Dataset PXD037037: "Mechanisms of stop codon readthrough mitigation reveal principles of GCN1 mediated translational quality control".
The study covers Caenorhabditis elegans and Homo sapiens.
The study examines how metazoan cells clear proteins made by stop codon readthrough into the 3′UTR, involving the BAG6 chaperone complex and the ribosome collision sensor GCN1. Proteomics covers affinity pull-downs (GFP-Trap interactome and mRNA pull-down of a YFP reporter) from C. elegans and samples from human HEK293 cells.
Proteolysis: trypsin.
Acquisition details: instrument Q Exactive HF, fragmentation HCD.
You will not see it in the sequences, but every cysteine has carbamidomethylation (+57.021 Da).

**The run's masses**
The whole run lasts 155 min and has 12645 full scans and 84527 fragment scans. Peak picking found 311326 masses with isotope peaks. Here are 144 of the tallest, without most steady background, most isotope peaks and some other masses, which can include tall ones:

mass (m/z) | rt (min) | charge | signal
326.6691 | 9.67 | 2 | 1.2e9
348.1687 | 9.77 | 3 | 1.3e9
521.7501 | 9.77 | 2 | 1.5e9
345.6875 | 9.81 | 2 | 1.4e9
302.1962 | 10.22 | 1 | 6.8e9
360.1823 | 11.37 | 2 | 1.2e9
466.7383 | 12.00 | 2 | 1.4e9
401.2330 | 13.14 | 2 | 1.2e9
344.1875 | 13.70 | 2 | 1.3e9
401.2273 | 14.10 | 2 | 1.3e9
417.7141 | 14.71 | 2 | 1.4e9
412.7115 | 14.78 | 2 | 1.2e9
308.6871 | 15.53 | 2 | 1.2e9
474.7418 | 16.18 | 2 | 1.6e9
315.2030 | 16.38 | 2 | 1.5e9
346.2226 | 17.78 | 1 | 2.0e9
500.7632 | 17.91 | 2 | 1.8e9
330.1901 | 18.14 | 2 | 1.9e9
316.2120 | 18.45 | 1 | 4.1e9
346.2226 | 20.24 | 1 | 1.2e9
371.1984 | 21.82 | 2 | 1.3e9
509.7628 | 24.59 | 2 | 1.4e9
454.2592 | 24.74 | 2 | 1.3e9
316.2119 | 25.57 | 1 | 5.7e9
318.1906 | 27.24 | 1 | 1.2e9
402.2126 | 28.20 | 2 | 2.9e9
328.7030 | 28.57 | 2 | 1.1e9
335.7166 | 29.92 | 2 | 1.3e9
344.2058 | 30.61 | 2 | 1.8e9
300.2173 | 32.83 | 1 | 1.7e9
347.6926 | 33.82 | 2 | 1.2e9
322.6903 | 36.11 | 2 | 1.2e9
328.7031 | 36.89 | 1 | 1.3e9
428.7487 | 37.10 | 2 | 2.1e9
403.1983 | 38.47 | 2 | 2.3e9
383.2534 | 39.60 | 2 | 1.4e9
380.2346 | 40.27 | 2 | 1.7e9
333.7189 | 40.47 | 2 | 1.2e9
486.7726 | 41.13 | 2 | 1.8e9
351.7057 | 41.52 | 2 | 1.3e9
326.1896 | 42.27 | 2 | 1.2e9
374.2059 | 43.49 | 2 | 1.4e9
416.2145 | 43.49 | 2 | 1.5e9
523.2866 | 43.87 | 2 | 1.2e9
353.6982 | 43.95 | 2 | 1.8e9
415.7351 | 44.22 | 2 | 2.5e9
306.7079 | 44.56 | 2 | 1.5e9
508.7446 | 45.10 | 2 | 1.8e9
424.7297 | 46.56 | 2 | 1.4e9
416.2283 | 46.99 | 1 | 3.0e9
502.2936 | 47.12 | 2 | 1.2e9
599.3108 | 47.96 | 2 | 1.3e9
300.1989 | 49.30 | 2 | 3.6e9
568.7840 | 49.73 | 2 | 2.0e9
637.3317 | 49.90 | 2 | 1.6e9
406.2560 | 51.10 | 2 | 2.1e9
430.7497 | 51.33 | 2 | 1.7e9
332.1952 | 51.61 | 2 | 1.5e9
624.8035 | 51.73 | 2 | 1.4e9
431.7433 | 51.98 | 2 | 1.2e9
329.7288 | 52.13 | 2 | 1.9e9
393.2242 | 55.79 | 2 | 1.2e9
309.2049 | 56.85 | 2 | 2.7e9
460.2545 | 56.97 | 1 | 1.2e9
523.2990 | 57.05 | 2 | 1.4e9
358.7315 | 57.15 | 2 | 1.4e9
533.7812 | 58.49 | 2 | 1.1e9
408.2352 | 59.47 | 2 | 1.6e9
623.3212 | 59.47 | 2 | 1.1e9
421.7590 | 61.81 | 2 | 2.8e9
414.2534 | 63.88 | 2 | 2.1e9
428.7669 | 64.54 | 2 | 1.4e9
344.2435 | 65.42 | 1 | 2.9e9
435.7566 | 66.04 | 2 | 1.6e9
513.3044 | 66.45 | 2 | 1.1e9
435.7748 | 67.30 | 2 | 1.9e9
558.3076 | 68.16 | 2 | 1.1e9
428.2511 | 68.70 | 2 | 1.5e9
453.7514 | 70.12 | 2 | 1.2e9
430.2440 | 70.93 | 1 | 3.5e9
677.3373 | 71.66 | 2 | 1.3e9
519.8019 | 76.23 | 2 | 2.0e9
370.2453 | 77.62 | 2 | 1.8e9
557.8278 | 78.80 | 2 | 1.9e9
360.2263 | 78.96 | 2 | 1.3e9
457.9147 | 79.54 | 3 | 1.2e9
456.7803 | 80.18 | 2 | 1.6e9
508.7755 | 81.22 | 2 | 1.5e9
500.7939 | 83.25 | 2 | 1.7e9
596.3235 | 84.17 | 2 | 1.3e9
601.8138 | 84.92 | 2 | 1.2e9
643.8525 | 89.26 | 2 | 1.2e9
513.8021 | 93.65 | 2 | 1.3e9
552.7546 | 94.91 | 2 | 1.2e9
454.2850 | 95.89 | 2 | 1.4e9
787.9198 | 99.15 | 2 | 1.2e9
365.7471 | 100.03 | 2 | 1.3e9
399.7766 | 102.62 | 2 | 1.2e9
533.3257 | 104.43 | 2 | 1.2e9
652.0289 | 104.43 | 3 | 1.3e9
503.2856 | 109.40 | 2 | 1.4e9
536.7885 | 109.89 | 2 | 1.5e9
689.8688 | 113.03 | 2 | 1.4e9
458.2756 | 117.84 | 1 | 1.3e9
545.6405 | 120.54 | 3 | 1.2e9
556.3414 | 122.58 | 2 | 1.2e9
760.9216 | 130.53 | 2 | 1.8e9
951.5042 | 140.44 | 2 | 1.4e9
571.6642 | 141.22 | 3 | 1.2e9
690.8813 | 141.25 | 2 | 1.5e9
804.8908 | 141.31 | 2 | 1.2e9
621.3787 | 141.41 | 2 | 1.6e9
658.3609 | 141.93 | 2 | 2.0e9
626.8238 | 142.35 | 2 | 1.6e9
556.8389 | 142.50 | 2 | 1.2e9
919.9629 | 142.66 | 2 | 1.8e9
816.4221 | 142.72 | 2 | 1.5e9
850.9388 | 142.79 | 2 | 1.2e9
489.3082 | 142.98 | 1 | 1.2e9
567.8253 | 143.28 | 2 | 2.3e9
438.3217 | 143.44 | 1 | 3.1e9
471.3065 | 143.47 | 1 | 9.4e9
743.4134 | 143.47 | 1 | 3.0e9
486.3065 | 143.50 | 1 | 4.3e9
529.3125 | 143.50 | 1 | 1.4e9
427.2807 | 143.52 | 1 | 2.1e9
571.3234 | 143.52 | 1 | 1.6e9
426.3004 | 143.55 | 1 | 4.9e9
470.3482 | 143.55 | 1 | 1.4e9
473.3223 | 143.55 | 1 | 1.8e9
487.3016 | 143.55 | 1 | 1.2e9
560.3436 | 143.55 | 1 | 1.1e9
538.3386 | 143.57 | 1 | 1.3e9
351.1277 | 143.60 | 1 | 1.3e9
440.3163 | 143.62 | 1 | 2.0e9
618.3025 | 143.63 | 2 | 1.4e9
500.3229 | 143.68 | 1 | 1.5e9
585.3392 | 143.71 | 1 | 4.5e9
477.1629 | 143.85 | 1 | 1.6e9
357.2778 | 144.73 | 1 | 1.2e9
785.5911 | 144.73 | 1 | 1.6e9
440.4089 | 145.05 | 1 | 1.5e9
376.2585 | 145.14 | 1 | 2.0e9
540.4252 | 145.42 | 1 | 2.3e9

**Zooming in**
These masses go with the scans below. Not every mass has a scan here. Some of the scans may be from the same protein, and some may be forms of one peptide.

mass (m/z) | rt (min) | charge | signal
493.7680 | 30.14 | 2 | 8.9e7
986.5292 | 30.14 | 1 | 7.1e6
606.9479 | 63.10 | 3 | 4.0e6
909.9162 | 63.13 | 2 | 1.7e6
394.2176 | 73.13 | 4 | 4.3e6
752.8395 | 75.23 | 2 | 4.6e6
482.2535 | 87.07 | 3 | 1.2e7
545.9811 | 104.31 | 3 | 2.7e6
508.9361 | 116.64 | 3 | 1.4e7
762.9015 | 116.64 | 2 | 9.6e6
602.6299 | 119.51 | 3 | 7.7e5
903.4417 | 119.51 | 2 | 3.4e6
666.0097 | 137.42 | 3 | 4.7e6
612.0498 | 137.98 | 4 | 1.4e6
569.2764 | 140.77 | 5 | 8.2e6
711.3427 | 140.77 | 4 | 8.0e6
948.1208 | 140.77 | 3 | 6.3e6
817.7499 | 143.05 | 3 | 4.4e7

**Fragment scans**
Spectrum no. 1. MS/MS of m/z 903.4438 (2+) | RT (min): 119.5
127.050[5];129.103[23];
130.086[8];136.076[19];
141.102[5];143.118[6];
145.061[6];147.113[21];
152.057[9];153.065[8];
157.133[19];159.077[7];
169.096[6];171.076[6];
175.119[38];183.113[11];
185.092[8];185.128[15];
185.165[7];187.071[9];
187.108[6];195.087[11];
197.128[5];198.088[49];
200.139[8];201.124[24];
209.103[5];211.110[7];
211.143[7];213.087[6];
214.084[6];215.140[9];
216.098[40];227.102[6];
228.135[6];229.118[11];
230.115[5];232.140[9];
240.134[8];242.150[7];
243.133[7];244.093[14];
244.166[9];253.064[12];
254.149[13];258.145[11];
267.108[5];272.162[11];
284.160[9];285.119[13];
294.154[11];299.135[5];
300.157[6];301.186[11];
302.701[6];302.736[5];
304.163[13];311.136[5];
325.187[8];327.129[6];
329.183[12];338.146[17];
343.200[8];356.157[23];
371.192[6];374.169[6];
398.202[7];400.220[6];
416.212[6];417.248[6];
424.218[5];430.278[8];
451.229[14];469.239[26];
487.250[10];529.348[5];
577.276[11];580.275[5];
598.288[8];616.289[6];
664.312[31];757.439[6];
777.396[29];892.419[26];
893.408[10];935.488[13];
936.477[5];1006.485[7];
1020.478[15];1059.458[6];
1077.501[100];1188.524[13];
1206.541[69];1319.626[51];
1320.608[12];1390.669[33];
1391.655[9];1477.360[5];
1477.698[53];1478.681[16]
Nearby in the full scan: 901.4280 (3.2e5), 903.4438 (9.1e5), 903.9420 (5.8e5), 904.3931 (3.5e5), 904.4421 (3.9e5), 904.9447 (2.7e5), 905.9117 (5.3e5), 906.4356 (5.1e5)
What each peak is: {"y1": 175.119, "y2": 304.163, "y3": 417.248, "y4": 577.276, "y5": 664.312, "y6": 777.396, "y7": 892.419, "y8": 1020.478, "y9": 1077.501, "y10": 1206.541, "y11": 1319.626, "y12": 1390.669, "y13": 1477.698, "b2": 145.061, "b3": 216.098, "b4": 329.183, "b5": 416.212, "b6": 487.250, "y3-NH3": 400.220, "y10-H2O": 1188.524, "b2-H2O": 127.050, "b3-H2O": 198.088, "b5-H2O": 398.202, "b6-H2O": 469.239, "a4": 301.186, "AL-CO internal": 157.133, "SA internal": 159.077, "LS-H2O internal": 183.113, "AL internal": 185.128, "EG internal": 187.071, "LS internal": 201.124, "LE-CO internal": 215.140, "DI internal": 229.118, "LE internal": 243.133, "QD internal": 244.093, "SAL-H2O internal": 254.149, "SAL internal": 272.162, "LEG internal": 300.157, "ALSA internal": 343.200, "ALEG internal": 371.192}
Top hit: GSALSALEGQDISCIER (confidence 99%)
Protein: protein-synthesizing GTPase (tufm-2, G5EDF5)

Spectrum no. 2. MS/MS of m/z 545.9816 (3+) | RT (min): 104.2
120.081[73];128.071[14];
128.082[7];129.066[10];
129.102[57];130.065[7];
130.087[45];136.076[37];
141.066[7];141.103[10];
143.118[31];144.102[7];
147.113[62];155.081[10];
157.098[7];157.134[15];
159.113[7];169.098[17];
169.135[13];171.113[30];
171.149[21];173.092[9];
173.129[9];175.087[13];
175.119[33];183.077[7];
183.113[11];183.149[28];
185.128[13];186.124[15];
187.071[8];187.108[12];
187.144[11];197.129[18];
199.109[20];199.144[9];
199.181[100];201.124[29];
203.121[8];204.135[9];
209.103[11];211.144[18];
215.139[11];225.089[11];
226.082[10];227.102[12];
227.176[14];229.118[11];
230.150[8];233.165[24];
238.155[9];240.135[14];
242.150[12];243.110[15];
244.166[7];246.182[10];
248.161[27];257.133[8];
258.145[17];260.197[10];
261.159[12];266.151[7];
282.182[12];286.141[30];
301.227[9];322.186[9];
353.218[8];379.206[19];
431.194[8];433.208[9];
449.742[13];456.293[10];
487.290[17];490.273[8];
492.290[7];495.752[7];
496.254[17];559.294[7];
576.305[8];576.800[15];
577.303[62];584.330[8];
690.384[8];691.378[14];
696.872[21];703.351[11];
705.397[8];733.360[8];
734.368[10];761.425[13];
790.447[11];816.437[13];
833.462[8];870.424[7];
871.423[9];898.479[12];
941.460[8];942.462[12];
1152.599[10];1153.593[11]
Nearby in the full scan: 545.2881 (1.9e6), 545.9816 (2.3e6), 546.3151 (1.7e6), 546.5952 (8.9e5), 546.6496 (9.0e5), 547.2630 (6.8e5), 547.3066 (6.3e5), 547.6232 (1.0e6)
What each peak is: {"y1": 147.113, "y2": 248.161, "y3": 379.206, "y5": 577.303, "y6": 690.384, "y7": 761.425, "y8": 898.479, "y8 2+": 449.742, "y11 2+": 584.330, "b2": 227.176, "y1-H2O": 129.102, "y1-NH3": 130.087, "y2-H2O": 230.150, "y5-H2O": 559.294, "y13-NH3 2+": 696.872, "a2": 199.181, "AIP internal": 282.182, "LHA internal": 322.186, "PTMT internal": 431.194}
Top hit: LIQNVGLHAIPTMTK (confidence 99%)
Protein: Pre-mRNA-processing factor 17 (prp-17, O44729)

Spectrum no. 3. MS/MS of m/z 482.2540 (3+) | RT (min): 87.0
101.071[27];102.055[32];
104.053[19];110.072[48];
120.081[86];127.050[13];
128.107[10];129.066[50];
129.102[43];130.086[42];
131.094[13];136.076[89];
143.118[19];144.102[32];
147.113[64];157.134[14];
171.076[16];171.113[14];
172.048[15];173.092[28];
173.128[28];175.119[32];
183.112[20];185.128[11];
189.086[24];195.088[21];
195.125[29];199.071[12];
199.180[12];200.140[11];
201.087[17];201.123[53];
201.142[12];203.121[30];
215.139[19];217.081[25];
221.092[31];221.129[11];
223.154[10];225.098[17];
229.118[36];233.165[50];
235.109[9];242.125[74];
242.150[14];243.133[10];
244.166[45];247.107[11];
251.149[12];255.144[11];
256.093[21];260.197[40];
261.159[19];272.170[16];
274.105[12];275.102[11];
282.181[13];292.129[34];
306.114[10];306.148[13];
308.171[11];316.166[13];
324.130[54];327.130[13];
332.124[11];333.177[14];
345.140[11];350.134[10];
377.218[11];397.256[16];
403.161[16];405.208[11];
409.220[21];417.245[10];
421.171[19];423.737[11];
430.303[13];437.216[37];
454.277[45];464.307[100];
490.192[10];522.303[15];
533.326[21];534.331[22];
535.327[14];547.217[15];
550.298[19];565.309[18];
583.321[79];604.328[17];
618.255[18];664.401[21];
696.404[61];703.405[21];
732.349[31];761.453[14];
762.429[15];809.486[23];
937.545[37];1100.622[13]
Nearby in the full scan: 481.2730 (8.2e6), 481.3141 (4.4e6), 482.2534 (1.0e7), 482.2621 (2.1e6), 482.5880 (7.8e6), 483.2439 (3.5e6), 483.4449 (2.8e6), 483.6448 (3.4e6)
What each peak is: {"y1": 147.113, "y2": 260.197, "y3": 397.256, "y4": 454.277, "y5": 583.321, "y6": 696.404, "y7": 809.486, "y9": 937.545, "y10": 1100.622, "b2": 129.066, "b4": 345.140, "y1-H2O": 129.102, "y1-NH3": 130.086, "y5-H2O": 565.309, "b4-H2O": 327.130, "b5-H2O": 490.192, "b6-H2O": 547.217, "b7-H2O": 618.255, "a2": 101.071, "GAL internal": 242.150, "GSE-H2O internal": 256.093, "GSE internal": 274.105, "YGA internal": 292.129, "GHI internal": 308.171, "EGH internal": 324.130, "EYG-H2O internal": 332.124, "EYG internal": 350.134, "EYGA internal": 421.171, "IEGH internal": 437.216, "imm E": 102.055, "imm H": 110.072, "imm Y": 136.076}
Top hit: AGSEYGALIEGHIK (confidence 99%)
Protein: UMP-CMP kinase 1 (C29F7.3, O17622)

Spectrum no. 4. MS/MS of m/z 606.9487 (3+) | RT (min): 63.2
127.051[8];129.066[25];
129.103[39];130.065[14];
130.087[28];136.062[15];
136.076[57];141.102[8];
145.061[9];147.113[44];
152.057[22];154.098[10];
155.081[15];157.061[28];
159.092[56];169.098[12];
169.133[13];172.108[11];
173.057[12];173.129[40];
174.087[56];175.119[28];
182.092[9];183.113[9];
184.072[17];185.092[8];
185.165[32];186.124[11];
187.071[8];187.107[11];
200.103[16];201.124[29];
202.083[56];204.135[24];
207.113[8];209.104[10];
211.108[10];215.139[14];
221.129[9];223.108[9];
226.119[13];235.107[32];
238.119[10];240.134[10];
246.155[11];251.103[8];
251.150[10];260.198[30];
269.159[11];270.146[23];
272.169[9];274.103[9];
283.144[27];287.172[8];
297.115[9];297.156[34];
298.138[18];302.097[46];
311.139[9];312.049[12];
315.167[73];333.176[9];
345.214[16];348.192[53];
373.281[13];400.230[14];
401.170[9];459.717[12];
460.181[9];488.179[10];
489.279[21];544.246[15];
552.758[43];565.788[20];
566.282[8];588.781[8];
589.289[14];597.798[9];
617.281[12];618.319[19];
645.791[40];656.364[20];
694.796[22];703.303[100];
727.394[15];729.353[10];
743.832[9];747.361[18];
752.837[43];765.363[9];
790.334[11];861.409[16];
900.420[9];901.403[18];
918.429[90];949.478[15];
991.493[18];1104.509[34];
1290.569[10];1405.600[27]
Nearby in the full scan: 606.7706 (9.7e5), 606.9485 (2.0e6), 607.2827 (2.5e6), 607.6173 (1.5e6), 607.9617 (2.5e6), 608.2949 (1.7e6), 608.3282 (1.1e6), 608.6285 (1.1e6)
What each peak is: {"y1": 147.113, "y2": 204.135, "y3": 333.176, "y4": 489.279, "y5": 618.319, "y6": 747.361, "y7": 861.409, "y8": 918.429, "y8 2+": 459.717, "y9": 1104.509, "y9 2+": 552.758, "y10 2+": 617.281, "y11": 1290.569, "y11 2+": 645.791, "y12": 1405.600, "y12 2+": 703.303, "y13 2+": 752.837, "b2": 202.083, "b3": 315.167, "b8": 901.403, "b13 2+": 743.832, "y1-H2O": 129.103, "y1-NH3": 130.087, "y2-H2O": 186.124, "y2-NH3": 187.107, "y6-H2O": 729.353, "y8-H2O": 900.420, "y9-NH3 2+": 544.246, "y12-NH3 2+": 694.796, "b2-H2O": 184.072, "b3-H2O": 297.156, "b3-NH3": 298.138, "a2": 174.087, "a3": 287.172, "N(deam)G-CO internal": 145.061, "N(deam)G internal": 173.057, "SL-CO internal": 173.129, "SL-H2O internal": 183.113, "GE internal": 187.071, "SL internal": 201.124, "N(deam)GE internal": 302.097, "VN(deam)GE internal": 401.170, "N(deam)GEW internal": 488.179, "imm W": 159.092}
Top hit: NSLVN(deam)GEWGNEEREGK (confidence 99%)
Protein: 32 kDa beta-galactoside-binding lectin lec-3 (lec-3, Q09581)

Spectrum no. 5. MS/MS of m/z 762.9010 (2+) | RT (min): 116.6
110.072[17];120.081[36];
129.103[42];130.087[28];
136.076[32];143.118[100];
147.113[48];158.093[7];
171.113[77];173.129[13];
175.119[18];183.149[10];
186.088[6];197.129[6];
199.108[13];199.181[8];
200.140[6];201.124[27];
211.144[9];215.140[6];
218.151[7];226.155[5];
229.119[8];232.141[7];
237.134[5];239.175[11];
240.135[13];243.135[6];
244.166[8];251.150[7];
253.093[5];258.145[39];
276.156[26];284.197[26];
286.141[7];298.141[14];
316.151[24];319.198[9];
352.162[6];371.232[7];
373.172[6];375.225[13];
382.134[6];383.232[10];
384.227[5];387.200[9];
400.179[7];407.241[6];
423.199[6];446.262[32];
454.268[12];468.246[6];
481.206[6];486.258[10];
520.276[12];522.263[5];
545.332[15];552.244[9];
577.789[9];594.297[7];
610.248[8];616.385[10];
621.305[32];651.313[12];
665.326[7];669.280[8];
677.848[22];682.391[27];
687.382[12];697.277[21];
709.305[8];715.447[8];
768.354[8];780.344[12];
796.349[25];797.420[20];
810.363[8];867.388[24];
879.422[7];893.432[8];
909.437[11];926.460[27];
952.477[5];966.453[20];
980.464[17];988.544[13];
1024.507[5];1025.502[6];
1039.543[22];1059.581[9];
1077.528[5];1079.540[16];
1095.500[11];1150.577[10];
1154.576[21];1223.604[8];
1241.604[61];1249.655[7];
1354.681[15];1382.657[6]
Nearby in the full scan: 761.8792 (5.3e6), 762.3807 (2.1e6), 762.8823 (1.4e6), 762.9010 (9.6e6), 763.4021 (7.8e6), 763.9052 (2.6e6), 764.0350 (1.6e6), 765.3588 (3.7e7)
What each peak is: {"y1": 147.113, "y2": 276.156, "y3": 375.225, "y4": 446.262, "y5": 545.332, "y6": 682.391, "y7": 797.420, "y8": 926.460, "y9": 1039.543, "y9 2+": 520.276, "y10": 1154.576, "y10 2+": 577.789, "y11": 1241.604, "y11 2+": 621.305, "y12": 1354.681, "y12 2+": 677.848, "b2": 171.113, "b3": 284.197, "b4": 371.232, "b5": 486.258, "b9": 980.464, "b10": 1079.540, "b11": 1150.577, "b12": 1249.655, "y1-H2O": 129.103, "y1-NH3": 130.087, "y2-H2O": 258.145, "y8-NH3": 909.437, "y11-H2O": 1223.604, "b5-H2O": 468.246, "a2": 143.118, "a9": 952.477, "IS-CO internal": 173.129, "IS internal": 201.124, "LE-CO internal": 215.140, "DL internal": 229.119, "HV internal": 237.134, "LE internal": 243.135, "DH internal": 253.093, "ISD-H2O internal": 298.141, "ISD internal": 316.151, "DHV internal": 352.162, "EDH internal": 382.134, "HVAV internal": 407.241, "DHVA internal": 423.199, "EDHV internal": 481.206, "imm H": 110.072}
Top hit: GIISDLEDHVAVEK (confidence 99%)
Protein: protein-synthesizing GTPase (tufm-2, G5EDF5)

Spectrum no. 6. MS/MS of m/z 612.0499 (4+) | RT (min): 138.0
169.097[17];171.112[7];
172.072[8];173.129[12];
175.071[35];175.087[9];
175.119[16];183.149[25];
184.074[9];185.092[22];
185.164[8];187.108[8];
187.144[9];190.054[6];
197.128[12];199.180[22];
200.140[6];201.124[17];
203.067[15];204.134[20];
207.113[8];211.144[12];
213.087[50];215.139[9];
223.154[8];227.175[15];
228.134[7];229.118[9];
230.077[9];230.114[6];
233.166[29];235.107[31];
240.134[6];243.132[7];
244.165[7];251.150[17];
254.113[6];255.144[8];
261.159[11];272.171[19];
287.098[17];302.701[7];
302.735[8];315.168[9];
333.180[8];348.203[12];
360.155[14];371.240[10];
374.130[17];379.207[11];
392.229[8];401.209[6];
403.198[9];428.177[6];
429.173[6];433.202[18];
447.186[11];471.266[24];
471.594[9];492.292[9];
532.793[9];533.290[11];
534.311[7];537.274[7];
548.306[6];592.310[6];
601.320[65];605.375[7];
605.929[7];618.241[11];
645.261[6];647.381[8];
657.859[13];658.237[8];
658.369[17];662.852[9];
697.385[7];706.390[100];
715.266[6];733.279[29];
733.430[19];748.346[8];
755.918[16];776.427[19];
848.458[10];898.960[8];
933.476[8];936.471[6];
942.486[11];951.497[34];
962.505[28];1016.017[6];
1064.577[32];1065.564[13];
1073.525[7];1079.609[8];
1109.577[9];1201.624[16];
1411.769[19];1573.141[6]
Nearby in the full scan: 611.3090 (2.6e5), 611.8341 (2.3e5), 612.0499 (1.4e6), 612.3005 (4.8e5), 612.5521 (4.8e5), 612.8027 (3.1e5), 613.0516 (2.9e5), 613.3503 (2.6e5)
What each peak is: {"y2": 204.134, "y3": 333.180, "y8": 951.497, "y9": 1064.577, "y9 2+": 532.793, "y10": 1201.624, "y10 2+": 601.320, "y10 3+": 401.209, "y11 2+": 657.859, "y12": 1411.769, "y12 2+": 706.390, "y12 3+": 471.266, "y13 2+": 755.918, "y16 2+": 898.960, "y17 2+": 942.486, "y18 2+": 1016.017, "y19 2+": 1073.525, "b2": 203.067, "y2-NH3": 187.108, "y3-H2O": 315.168, "y8-H2O": 933.476, "y10-H2O 2+": 592.310, "y12-H2O 2+": 697.385, "a2": 175.071, "GND internal": 287.098, "PLH internal": 348.203, "PDF internal": 360.155, "SGND internal": 374.130, "SPDF internal": 447.186, "y9 2+ isotope": 533.290}
Top hit: DSPDFSGNDVPLHLSIRFDEGK (confidence 99%)
Protein: 32 kDa beta-galactoside-binding lectin lec-3 (lec-3, Q09581)

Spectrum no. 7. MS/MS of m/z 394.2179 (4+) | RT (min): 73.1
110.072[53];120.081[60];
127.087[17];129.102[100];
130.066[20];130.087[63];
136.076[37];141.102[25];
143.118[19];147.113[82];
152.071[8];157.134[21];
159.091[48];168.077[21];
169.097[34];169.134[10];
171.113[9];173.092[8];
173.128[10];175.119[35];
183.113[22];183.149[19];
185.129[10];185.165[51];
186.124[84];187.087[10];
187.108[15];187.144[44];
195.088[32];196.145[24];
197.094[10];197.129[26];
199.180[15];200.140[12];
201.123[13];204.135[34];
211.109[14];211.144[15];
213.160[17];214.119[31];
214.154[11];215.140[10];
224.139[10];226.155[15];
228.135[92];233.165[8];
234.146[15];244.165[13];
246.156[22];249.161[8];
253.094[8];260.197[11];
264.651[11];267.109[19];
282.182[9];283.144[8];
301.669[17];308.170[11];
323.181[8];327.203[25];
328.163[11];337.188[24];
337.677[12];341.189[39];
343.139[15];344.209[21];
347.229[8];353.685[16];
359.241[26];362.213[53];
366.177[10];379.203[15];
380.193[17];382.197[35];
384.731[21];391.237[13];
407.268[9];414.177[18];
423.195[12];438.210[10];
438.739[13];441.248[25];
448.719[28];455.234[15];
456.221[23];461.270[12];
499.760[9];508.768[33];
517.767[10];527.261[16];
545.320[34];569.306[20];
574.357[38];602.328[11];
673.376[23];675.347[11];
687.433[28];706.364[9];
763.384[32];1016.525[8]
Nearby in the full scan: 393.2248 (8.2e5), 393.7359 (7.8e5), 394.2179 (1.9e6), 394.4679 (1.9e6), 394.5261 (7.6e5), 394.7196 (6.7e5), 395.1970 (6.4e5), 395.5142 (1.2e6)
What each peak is: {"y1": 147.113, "y2": 204.135, "y4": 456.221, "y5": 569.306, "y6": 706.364, "y6 2+": 353.685, "y7": 763.384, "y7 2+": 382.197, "y8 2+": 438.739, "b2": 228.135, "b3": 327.203, "b4": 441.248, "y1-H2O": 129.102, "y1-NH3": 130.087, "y2-H2O": 186.124, "y2-NH3": 187.108, "y3-H2O": 323.181, "y4-H2O": 438.210, "y10-H2O": 1016.525, "y10-H2O 2+": 508.768, "b2-NH3": 211.109, "a2": 200.140, "IGH internal": 308.170, "NVN internal": 328.163, "HID internal": 366.177, "imm H": 110.072}
Top hit: INVNVGTIGHIDHGK (confidence 99%)
Protein: protein-synthesizing GTPase (tufm-2, G5EDF5)

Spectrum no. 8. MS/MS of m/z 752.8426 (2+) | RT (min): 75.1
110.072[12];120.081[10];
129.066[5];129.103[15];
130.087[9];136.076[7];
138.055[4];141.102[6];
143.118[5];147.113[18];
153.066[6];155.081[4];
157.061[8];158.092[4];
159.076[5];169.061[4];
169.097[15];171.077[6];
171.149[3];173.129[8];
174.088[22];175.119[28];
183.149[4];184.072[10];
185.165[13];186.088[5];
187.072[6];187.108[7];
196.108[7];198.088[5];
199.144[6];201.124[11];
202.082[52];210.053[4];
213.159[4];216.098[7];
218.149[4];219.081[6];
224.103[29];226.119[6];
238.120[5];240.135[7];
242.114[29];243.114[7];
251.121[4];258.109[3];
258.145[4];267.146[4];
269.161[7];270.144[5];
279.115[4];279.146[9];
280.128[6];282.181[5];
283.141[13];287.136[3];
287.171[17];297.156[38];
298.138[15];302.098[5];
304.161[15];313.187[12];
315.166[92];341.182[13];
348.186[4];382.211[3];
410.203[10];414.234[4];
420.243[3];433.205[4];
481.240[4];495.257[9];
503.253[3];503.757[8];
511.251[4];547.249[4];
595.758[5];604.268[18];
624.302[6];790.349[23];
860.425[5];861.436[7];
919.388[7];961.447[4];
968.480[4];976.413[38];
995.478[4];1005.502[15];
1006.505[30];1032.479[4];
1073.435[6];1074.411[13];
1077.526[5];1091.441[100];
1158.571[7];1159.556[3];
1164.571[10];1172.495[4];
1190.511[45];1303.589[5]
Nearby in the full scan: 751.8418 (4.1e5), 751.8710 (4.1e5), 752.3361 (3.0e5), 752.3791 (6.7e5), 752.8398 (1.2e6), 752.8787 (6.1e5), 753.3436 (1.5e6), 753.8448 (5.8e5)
Against scan 4, this peptide measures about 314.15 Da lighter. The peaks in common include scan 4's b2 and b3. Shifted by that mass: that scan's y5 to 304.161 (y2 here), y6 to 433.205 (y3 here), y7 to 547.249 (y4 here), y8 to 604.268 (y5 here), y9 to 790.349 (y6 here).
What each peak is: {"y1": 175.119, "y2": 304.161, "y3": 433.205, "y4": 547.249, "y5": 604.268, "y6": 790.349, "y7": 919.388, "y8": 976.413, "y9": 1091.441, "y10": 1190.511, "y10 2+": 595.758, "y11": 1303.589, "b2": 202.082, "b3": 315.166, "b4": 414.234, "y1-NH3": 158.092, "y2-NH3": 287.136, "y9-H2O": 1073.435, "y9-NH3": 1074.411, "y10-H2O": 1172.495, "b2-H2O": 184.072, "b3-H2O": 297.156, "b3-NH3": 298.138, "b5-H2O": 511.251, "a2": 174.088, "a3": 287.171, "GE-CO internal": 159.076, "GE-H2O internal": 169.061, "SL-CO internal": 173.129, "LV-CO internal": 185.165, "GE internal": 187.072, "SL internal": 201.124, "LV internal": 213.159, "N(deam)GE internal": 302.098}
Top hit: NSLVN(deam)GEWGNEER (confidence 90%)
Protein: 32 kDa beta-galactoside-binding lectin lec-3 (lec-3, Q09581)

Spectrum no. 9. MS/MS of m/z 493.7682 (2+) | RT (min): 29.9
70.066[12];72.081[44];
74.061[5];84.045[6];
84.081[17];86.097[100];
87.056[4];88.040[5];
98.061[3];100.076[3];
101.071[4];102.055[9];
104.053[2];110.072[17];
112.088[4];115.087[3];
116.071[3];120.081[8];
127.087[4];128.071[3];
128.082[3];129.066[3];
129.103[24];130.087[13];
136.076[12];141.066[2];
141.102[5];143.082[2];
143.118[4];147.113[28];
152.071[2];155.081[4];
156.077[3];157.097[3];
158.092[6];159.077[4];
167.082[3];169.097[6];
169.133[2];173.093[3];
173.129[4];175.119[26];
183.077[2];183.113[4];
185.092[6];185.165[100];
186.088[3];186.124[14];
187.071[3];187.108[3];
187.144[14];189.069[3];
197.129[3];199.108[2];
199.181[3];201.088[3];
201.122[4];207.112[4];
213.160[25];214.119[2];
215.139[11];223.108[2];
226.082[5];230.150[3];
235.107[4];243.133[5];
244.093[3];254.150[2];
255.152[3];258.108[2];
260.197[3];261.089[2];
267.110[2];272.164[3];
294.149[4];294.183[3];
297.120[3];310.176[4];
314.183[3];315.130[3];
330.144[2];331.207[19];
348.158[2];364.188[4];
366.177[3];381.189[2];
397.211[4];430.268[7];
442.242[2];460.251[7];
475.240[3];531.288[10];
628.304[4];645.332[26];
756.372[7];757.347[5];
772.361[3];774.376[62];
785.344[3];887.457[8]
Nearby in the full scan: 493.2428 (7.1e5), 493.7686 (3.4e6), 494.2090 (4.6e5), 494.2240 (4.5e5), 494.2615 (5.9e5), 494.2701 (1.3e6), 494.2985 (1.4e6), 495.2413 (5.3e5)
What each peak is: {"y1": 175.119, "y3": 331.207, "y4": 460.251, "y5": 531.288, "y6": 645.332, "y7": 774.376, "y8": 887.457, "b2": 213.160, "y1-NH3": 158.092, "y3-NH3": 314.183, "y4-H2O": 442.242, "y6-NH3": 628.304, "y7-NH3": 757.347, "a2": 185.165, "GV-CO internal": 129.103, "GV internal": 157.097, "EG-CO internal": 159.077, "AE-CO internal": 173.093, "AE-H2O internal": 183.077, "NA internal": 186.088, "EG internal": 187.071, "AE internal": 201.088, "IE-CO internal": 215.139, "EN-H2O internal": 226.082, "IE internal": 243.133, "EN internal": 244.093, "AEG internal": 258.108, "ENA-H2O internal": 297.120, "ENA internal": 315.130, "imm V": 72.081, "imm E-H2O": 84.045, "imm L/I": 86.097, "imm N": 87.056, "imm E": 102.055, "imm R-NH3": 112.088}
Top hit: VIENAEGVR (confidence 99%)
Protein: Heat shock protein hsp-6 (hsp-6, P11141)

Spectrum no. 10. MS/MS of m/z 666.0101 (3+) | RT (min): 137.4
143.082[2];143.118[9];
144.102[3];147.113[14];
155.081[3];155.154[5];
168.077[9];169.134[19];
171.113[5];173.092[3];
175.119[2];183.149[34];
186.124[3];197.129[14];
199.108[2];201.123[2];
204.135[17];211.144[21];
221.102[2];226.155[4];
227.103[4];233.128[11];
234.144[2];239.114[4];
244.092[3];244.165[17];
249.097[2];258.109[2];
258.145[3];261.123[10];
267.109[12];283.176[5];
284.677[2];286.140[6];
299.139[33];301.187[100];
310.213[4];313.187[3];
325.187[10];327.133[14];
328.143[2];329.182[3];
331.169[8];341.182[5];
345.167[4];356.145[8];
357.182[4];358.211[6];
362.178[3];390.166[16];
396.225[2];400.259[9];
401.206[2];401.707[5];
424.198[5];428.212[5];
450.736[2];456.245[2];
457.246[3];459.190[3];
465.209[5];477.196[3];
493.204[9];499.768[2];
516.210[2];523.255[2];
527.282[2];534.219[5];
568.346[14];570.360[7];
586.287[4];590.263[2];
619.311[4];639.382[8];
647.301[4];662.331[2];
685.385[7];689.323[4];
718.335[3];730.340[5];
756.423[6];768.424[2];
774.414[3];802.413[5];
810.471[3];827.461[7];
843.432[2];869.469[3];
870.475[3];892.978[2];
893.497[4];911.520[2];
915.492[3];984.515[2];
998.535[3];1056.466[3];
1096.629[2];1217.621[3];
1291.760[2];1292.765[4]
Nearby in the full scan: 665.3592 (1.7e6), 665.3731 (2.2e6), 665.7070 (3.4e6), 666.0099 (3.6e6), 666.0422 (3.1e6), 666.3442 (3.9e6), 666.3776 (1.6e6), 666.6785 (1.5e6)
What each peak is: {"y1": 147.113, "y2": 204.135, "y3": 301.187, "y4": 400.259, "y6": 570.360, "y7": 685.385, "y8": 756.423, "y9": 827.461, "b2": 327.133, "b4": 523.255, "b9": 1056.466, "y2-H2O": 186.124, "y3-H2O": 283.176, "a2": 299.139, "ADG internal": 244.092, "AAD internal": 258.109, "SGI internal": 258.145, "DGL internal": 286.140, "LVP internal": 310.213, "GIAA internal": 313.187, "SGIA internal": 329.182, "PYE internal": 390.166, "YPVP internal": 457.246, "PYES internal": 477.196, "PYESG internal": 534.219, "PVPYE internal": 586.287, "PYESGI internal": 647.301}
Top hit: YYPVPYESGIAADGLVPGK (confidence 99%)
Protein: 32 kDa beta-galactoside-binding lectin lec-3 (lec-3, Q09581)

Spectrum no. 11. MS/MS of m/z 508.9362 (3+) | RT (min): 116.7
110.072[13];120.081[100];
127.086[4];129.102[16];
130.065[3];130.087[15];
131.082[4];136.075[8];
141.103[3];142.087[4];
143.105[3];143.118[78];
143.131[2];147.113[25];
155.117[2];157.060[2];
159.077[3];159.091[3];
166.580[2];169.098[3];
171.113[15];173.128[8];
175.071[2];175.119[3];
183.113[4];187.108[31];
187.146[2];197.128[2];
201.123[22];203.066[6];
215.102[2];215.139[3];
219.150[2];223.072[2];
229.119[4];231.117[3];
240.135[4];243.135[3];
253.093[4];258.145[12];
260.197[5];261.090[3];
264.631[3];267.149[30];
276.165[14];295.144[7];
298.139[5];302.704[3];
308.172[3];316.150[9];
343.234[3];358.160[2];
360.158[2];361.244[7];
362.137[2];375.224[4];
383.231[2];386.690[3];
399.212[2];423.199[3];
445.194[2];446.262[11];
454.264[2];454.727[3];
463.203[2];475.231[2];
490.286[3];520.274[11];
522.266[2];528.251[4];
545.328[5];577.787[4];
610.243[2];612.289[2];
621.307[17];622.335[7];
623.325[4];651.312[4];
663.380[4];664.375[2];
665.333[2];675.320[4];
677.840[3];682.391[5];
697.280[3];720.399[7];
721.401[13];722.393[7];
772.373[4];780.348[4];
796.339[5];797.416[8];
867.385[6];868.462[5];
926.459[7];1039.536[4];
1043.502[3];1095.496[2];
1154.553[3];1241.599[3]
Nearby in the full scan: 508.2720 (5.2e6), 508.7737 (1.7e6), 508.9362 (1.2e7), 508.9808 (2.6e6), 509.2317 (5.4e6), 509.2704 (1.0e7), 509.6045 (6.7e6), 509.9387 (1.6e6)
The same neutral mass as scan 5, at another charge and at about the same time. Recurring here: that scan's y8, y9, y9 2+, y10, y10 2+, y11, y11 2+ and y12 2+.
What each peak is: {"y1": 147.113, "y3": 375.224, "y4": 446.262, "y5": 545.328, "y6": 682.391, "y7": 797.416, "y7 2+": 399.212, "y8": 926.459, "y9": 1039.536, "y9 2+": 520.274, "y10": 1154.553, "y10 2+": 577.787, "y11": 1241.599, "y11 2+": 621.307, "y12 2+": 677.840, "b2": 171.113, "y1-H2O": 129.102, "y1-NH3": 130.087, "y2-H2O": 258.145, "y6-H2O": 664.375, "y8-H2O 2+": 454.727, "a2": 143.118, "ISD-H2O internal": 298.139, "HVA internal": 308.172, "ISD internal": 316.150, "DLE internal": 358.160, "DHVA internal": 423.199, "SDLE internal": 445.194, "imm H": 110.072}
Top hit: GIISDLEDHVAVEK (confidence 99%)
Protein: protein-synthesizing GTPase (tufm-2, G5EDF5)

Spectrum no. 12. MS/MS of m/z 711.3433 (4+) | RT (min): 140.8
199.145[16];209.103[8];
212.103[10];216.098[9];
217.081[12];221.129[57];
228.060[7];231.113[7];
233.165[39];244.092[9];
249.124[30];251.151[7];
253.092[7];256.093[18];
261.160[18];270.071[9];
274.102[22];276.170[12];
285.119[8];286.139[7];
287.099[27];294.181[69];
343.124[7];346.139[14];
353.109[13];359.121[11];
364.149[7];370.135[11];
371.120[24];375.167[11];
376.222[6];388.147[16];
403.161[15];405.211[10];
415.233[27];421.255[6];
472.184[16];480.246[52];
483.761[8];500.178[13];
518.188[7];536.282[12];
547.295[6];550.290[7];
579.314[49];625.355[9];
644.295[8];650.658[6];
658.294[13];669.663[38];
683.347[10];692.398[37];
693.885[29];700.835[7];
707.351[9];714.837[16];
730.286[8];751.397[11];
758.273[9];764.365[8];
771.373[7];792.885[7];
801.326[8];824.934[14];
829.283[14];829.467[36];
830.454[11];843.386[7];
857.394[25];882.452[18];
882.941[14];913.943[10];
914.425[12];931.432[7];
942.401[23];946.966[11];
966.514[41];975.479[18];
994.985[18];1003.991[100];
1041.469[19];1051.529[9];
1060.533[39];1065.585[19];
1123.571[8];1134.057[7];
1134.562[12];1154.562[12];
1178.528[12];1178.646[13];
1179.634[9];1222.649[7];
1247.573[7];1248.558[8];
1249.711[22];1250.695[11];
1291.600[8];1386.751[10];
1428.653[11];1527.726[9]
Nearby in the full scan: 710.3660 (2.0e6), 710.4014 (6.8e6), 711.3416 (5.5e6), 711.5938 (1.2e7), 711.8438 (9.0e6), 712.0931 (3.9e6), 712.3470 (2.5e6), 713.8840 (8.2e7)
What each peak is: {"y2": 294.181, "y4": 480.246, "y5": 579.314, "y6": 692.398, "y7 2+": 415.233, "y8": 966.514, "y8 2+": 483.761, "y9": 1065.585, "y11": 1249.711, "y11 2+": 625.355, "y12": 1386.751, "y12 2+": 693.885, "y13 2+": 751.397, "y14 2+": 824.934, "y14 3+": 550.290, "y15 2+": 882.452, "y16 2+": 946.966, "y17 2+": 975.479, "y17 3+": 650.658, "y18 2+": 1003.991, "y18 3+": 669.663, "y19 2+": 1060.533, "y19 3+": 707.351, "y20 2+": 1134.057, "y2-H2O": 276.170, "y3-H2O": 405.211, "y18-H2O 2+": 994.985, "y19-H2O 2+": 1051.529, "b3-H2O": 285.119, "b4-NH3": 343.124, "HA internal": 209.103, "TN internal": 216.098, "DT internal": 217.081, "TF-CO internal": 221.129, "TF-H2O internal": 231.113, "FL-CO internal": 233.165, "GGE internal": 244.092, "TF internal": 249.124, "HL internal": 251.151, "DH internal": 253.092, "GDT-H2O internal": 256.093, "FL internal": 261.160, "GDT internal": 274.102, "VGE internal": 286.139, "NGD internal": 287.099, "DTF-H2O internal": 346.139, "GGED internal": 359.121, "DTF internal": 364.149, "TNGD internal": 388.147, "HALV internal": 421.255, "y20 2+ isotope": 1134.562}
Top hit: STNGDTFLGGEDFDHALVHHLVGEFK (confidence 99%)
Protein: Heat shock protein hsp-6 (hsp-6, P11141)

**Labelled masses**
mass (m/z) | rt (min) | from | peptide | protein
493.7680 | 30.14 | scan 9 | VIENAEGVR | hsp-6
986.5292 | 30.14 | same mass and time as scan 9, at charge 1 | VIENAEGVR | hsp-6
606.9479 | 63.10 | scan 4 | NSLVN(deam)GEWGNEEREGK | lec-3
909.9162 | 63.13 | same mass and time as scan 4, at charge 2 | NSLVN(deam)GEWGNEEREGK | lec-3
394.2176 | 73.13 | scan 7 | INVNVGTIGHIDHGK | tufm-2
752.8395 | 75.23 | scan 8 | NSLVN(deam)GEWGNEER | lec-3
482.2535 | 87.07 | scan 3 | AGSEYGALIEGHIK | C29F7.3
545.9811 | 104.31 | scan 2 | LIQNVGLHAIPTMTK | prp-17
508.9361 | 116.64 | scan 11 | GIISDLEDHVAVEK | tufm-2
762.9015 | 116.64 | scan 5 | GIISDLEDHVAVEK | tufm-2
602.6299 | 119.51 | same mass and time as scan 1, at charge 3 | GSALSALEGQDISCIER | tufm-2
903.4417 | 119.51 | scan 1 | GSALSALEGQDISCIER | tufm-2
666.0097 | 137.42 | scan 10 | YYPVPYESGIAADGLVPGK | lec-3
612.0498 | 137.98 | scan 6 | DSPDFSGNDVPLHLSIRFDEGK | lec-3
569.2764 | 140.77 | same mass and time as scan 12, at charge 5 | STNGDTFLGGEDFDHALVHHLVGEFK | hsp-6
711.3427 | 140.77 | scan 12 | STNGDTFLGGEDFDHALVHHLVGEFK | hsp-6
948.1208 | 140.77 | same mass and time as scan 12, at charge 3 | STNGDTFLGGEDFDHALVHHLVGEFK | hsp-6
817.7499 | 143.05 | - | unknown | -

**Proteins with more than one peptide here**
- Scans 1, 5, 7 and 11: 3 peptides of protein-synthesizing GTPase (tufm-2, G5EDF5). These scans cover residues 44-58, 205-221 and 416-429 of its 439 residues.
- Scans 4, 6, 8 and 10: 4 peptides of 32 kDa beta-galactoside-binding lectin lec-3 (lec-3, Q09581). These scans cover residues 45-66, 145-163 and 217-232 of its 297 residues.
- Scans 9 and 12: 2 peptides of Heat shock protein hsp-6 (hsp-6, P11141). These scans cover residues 55-63 and 245-270 of its 657 residues.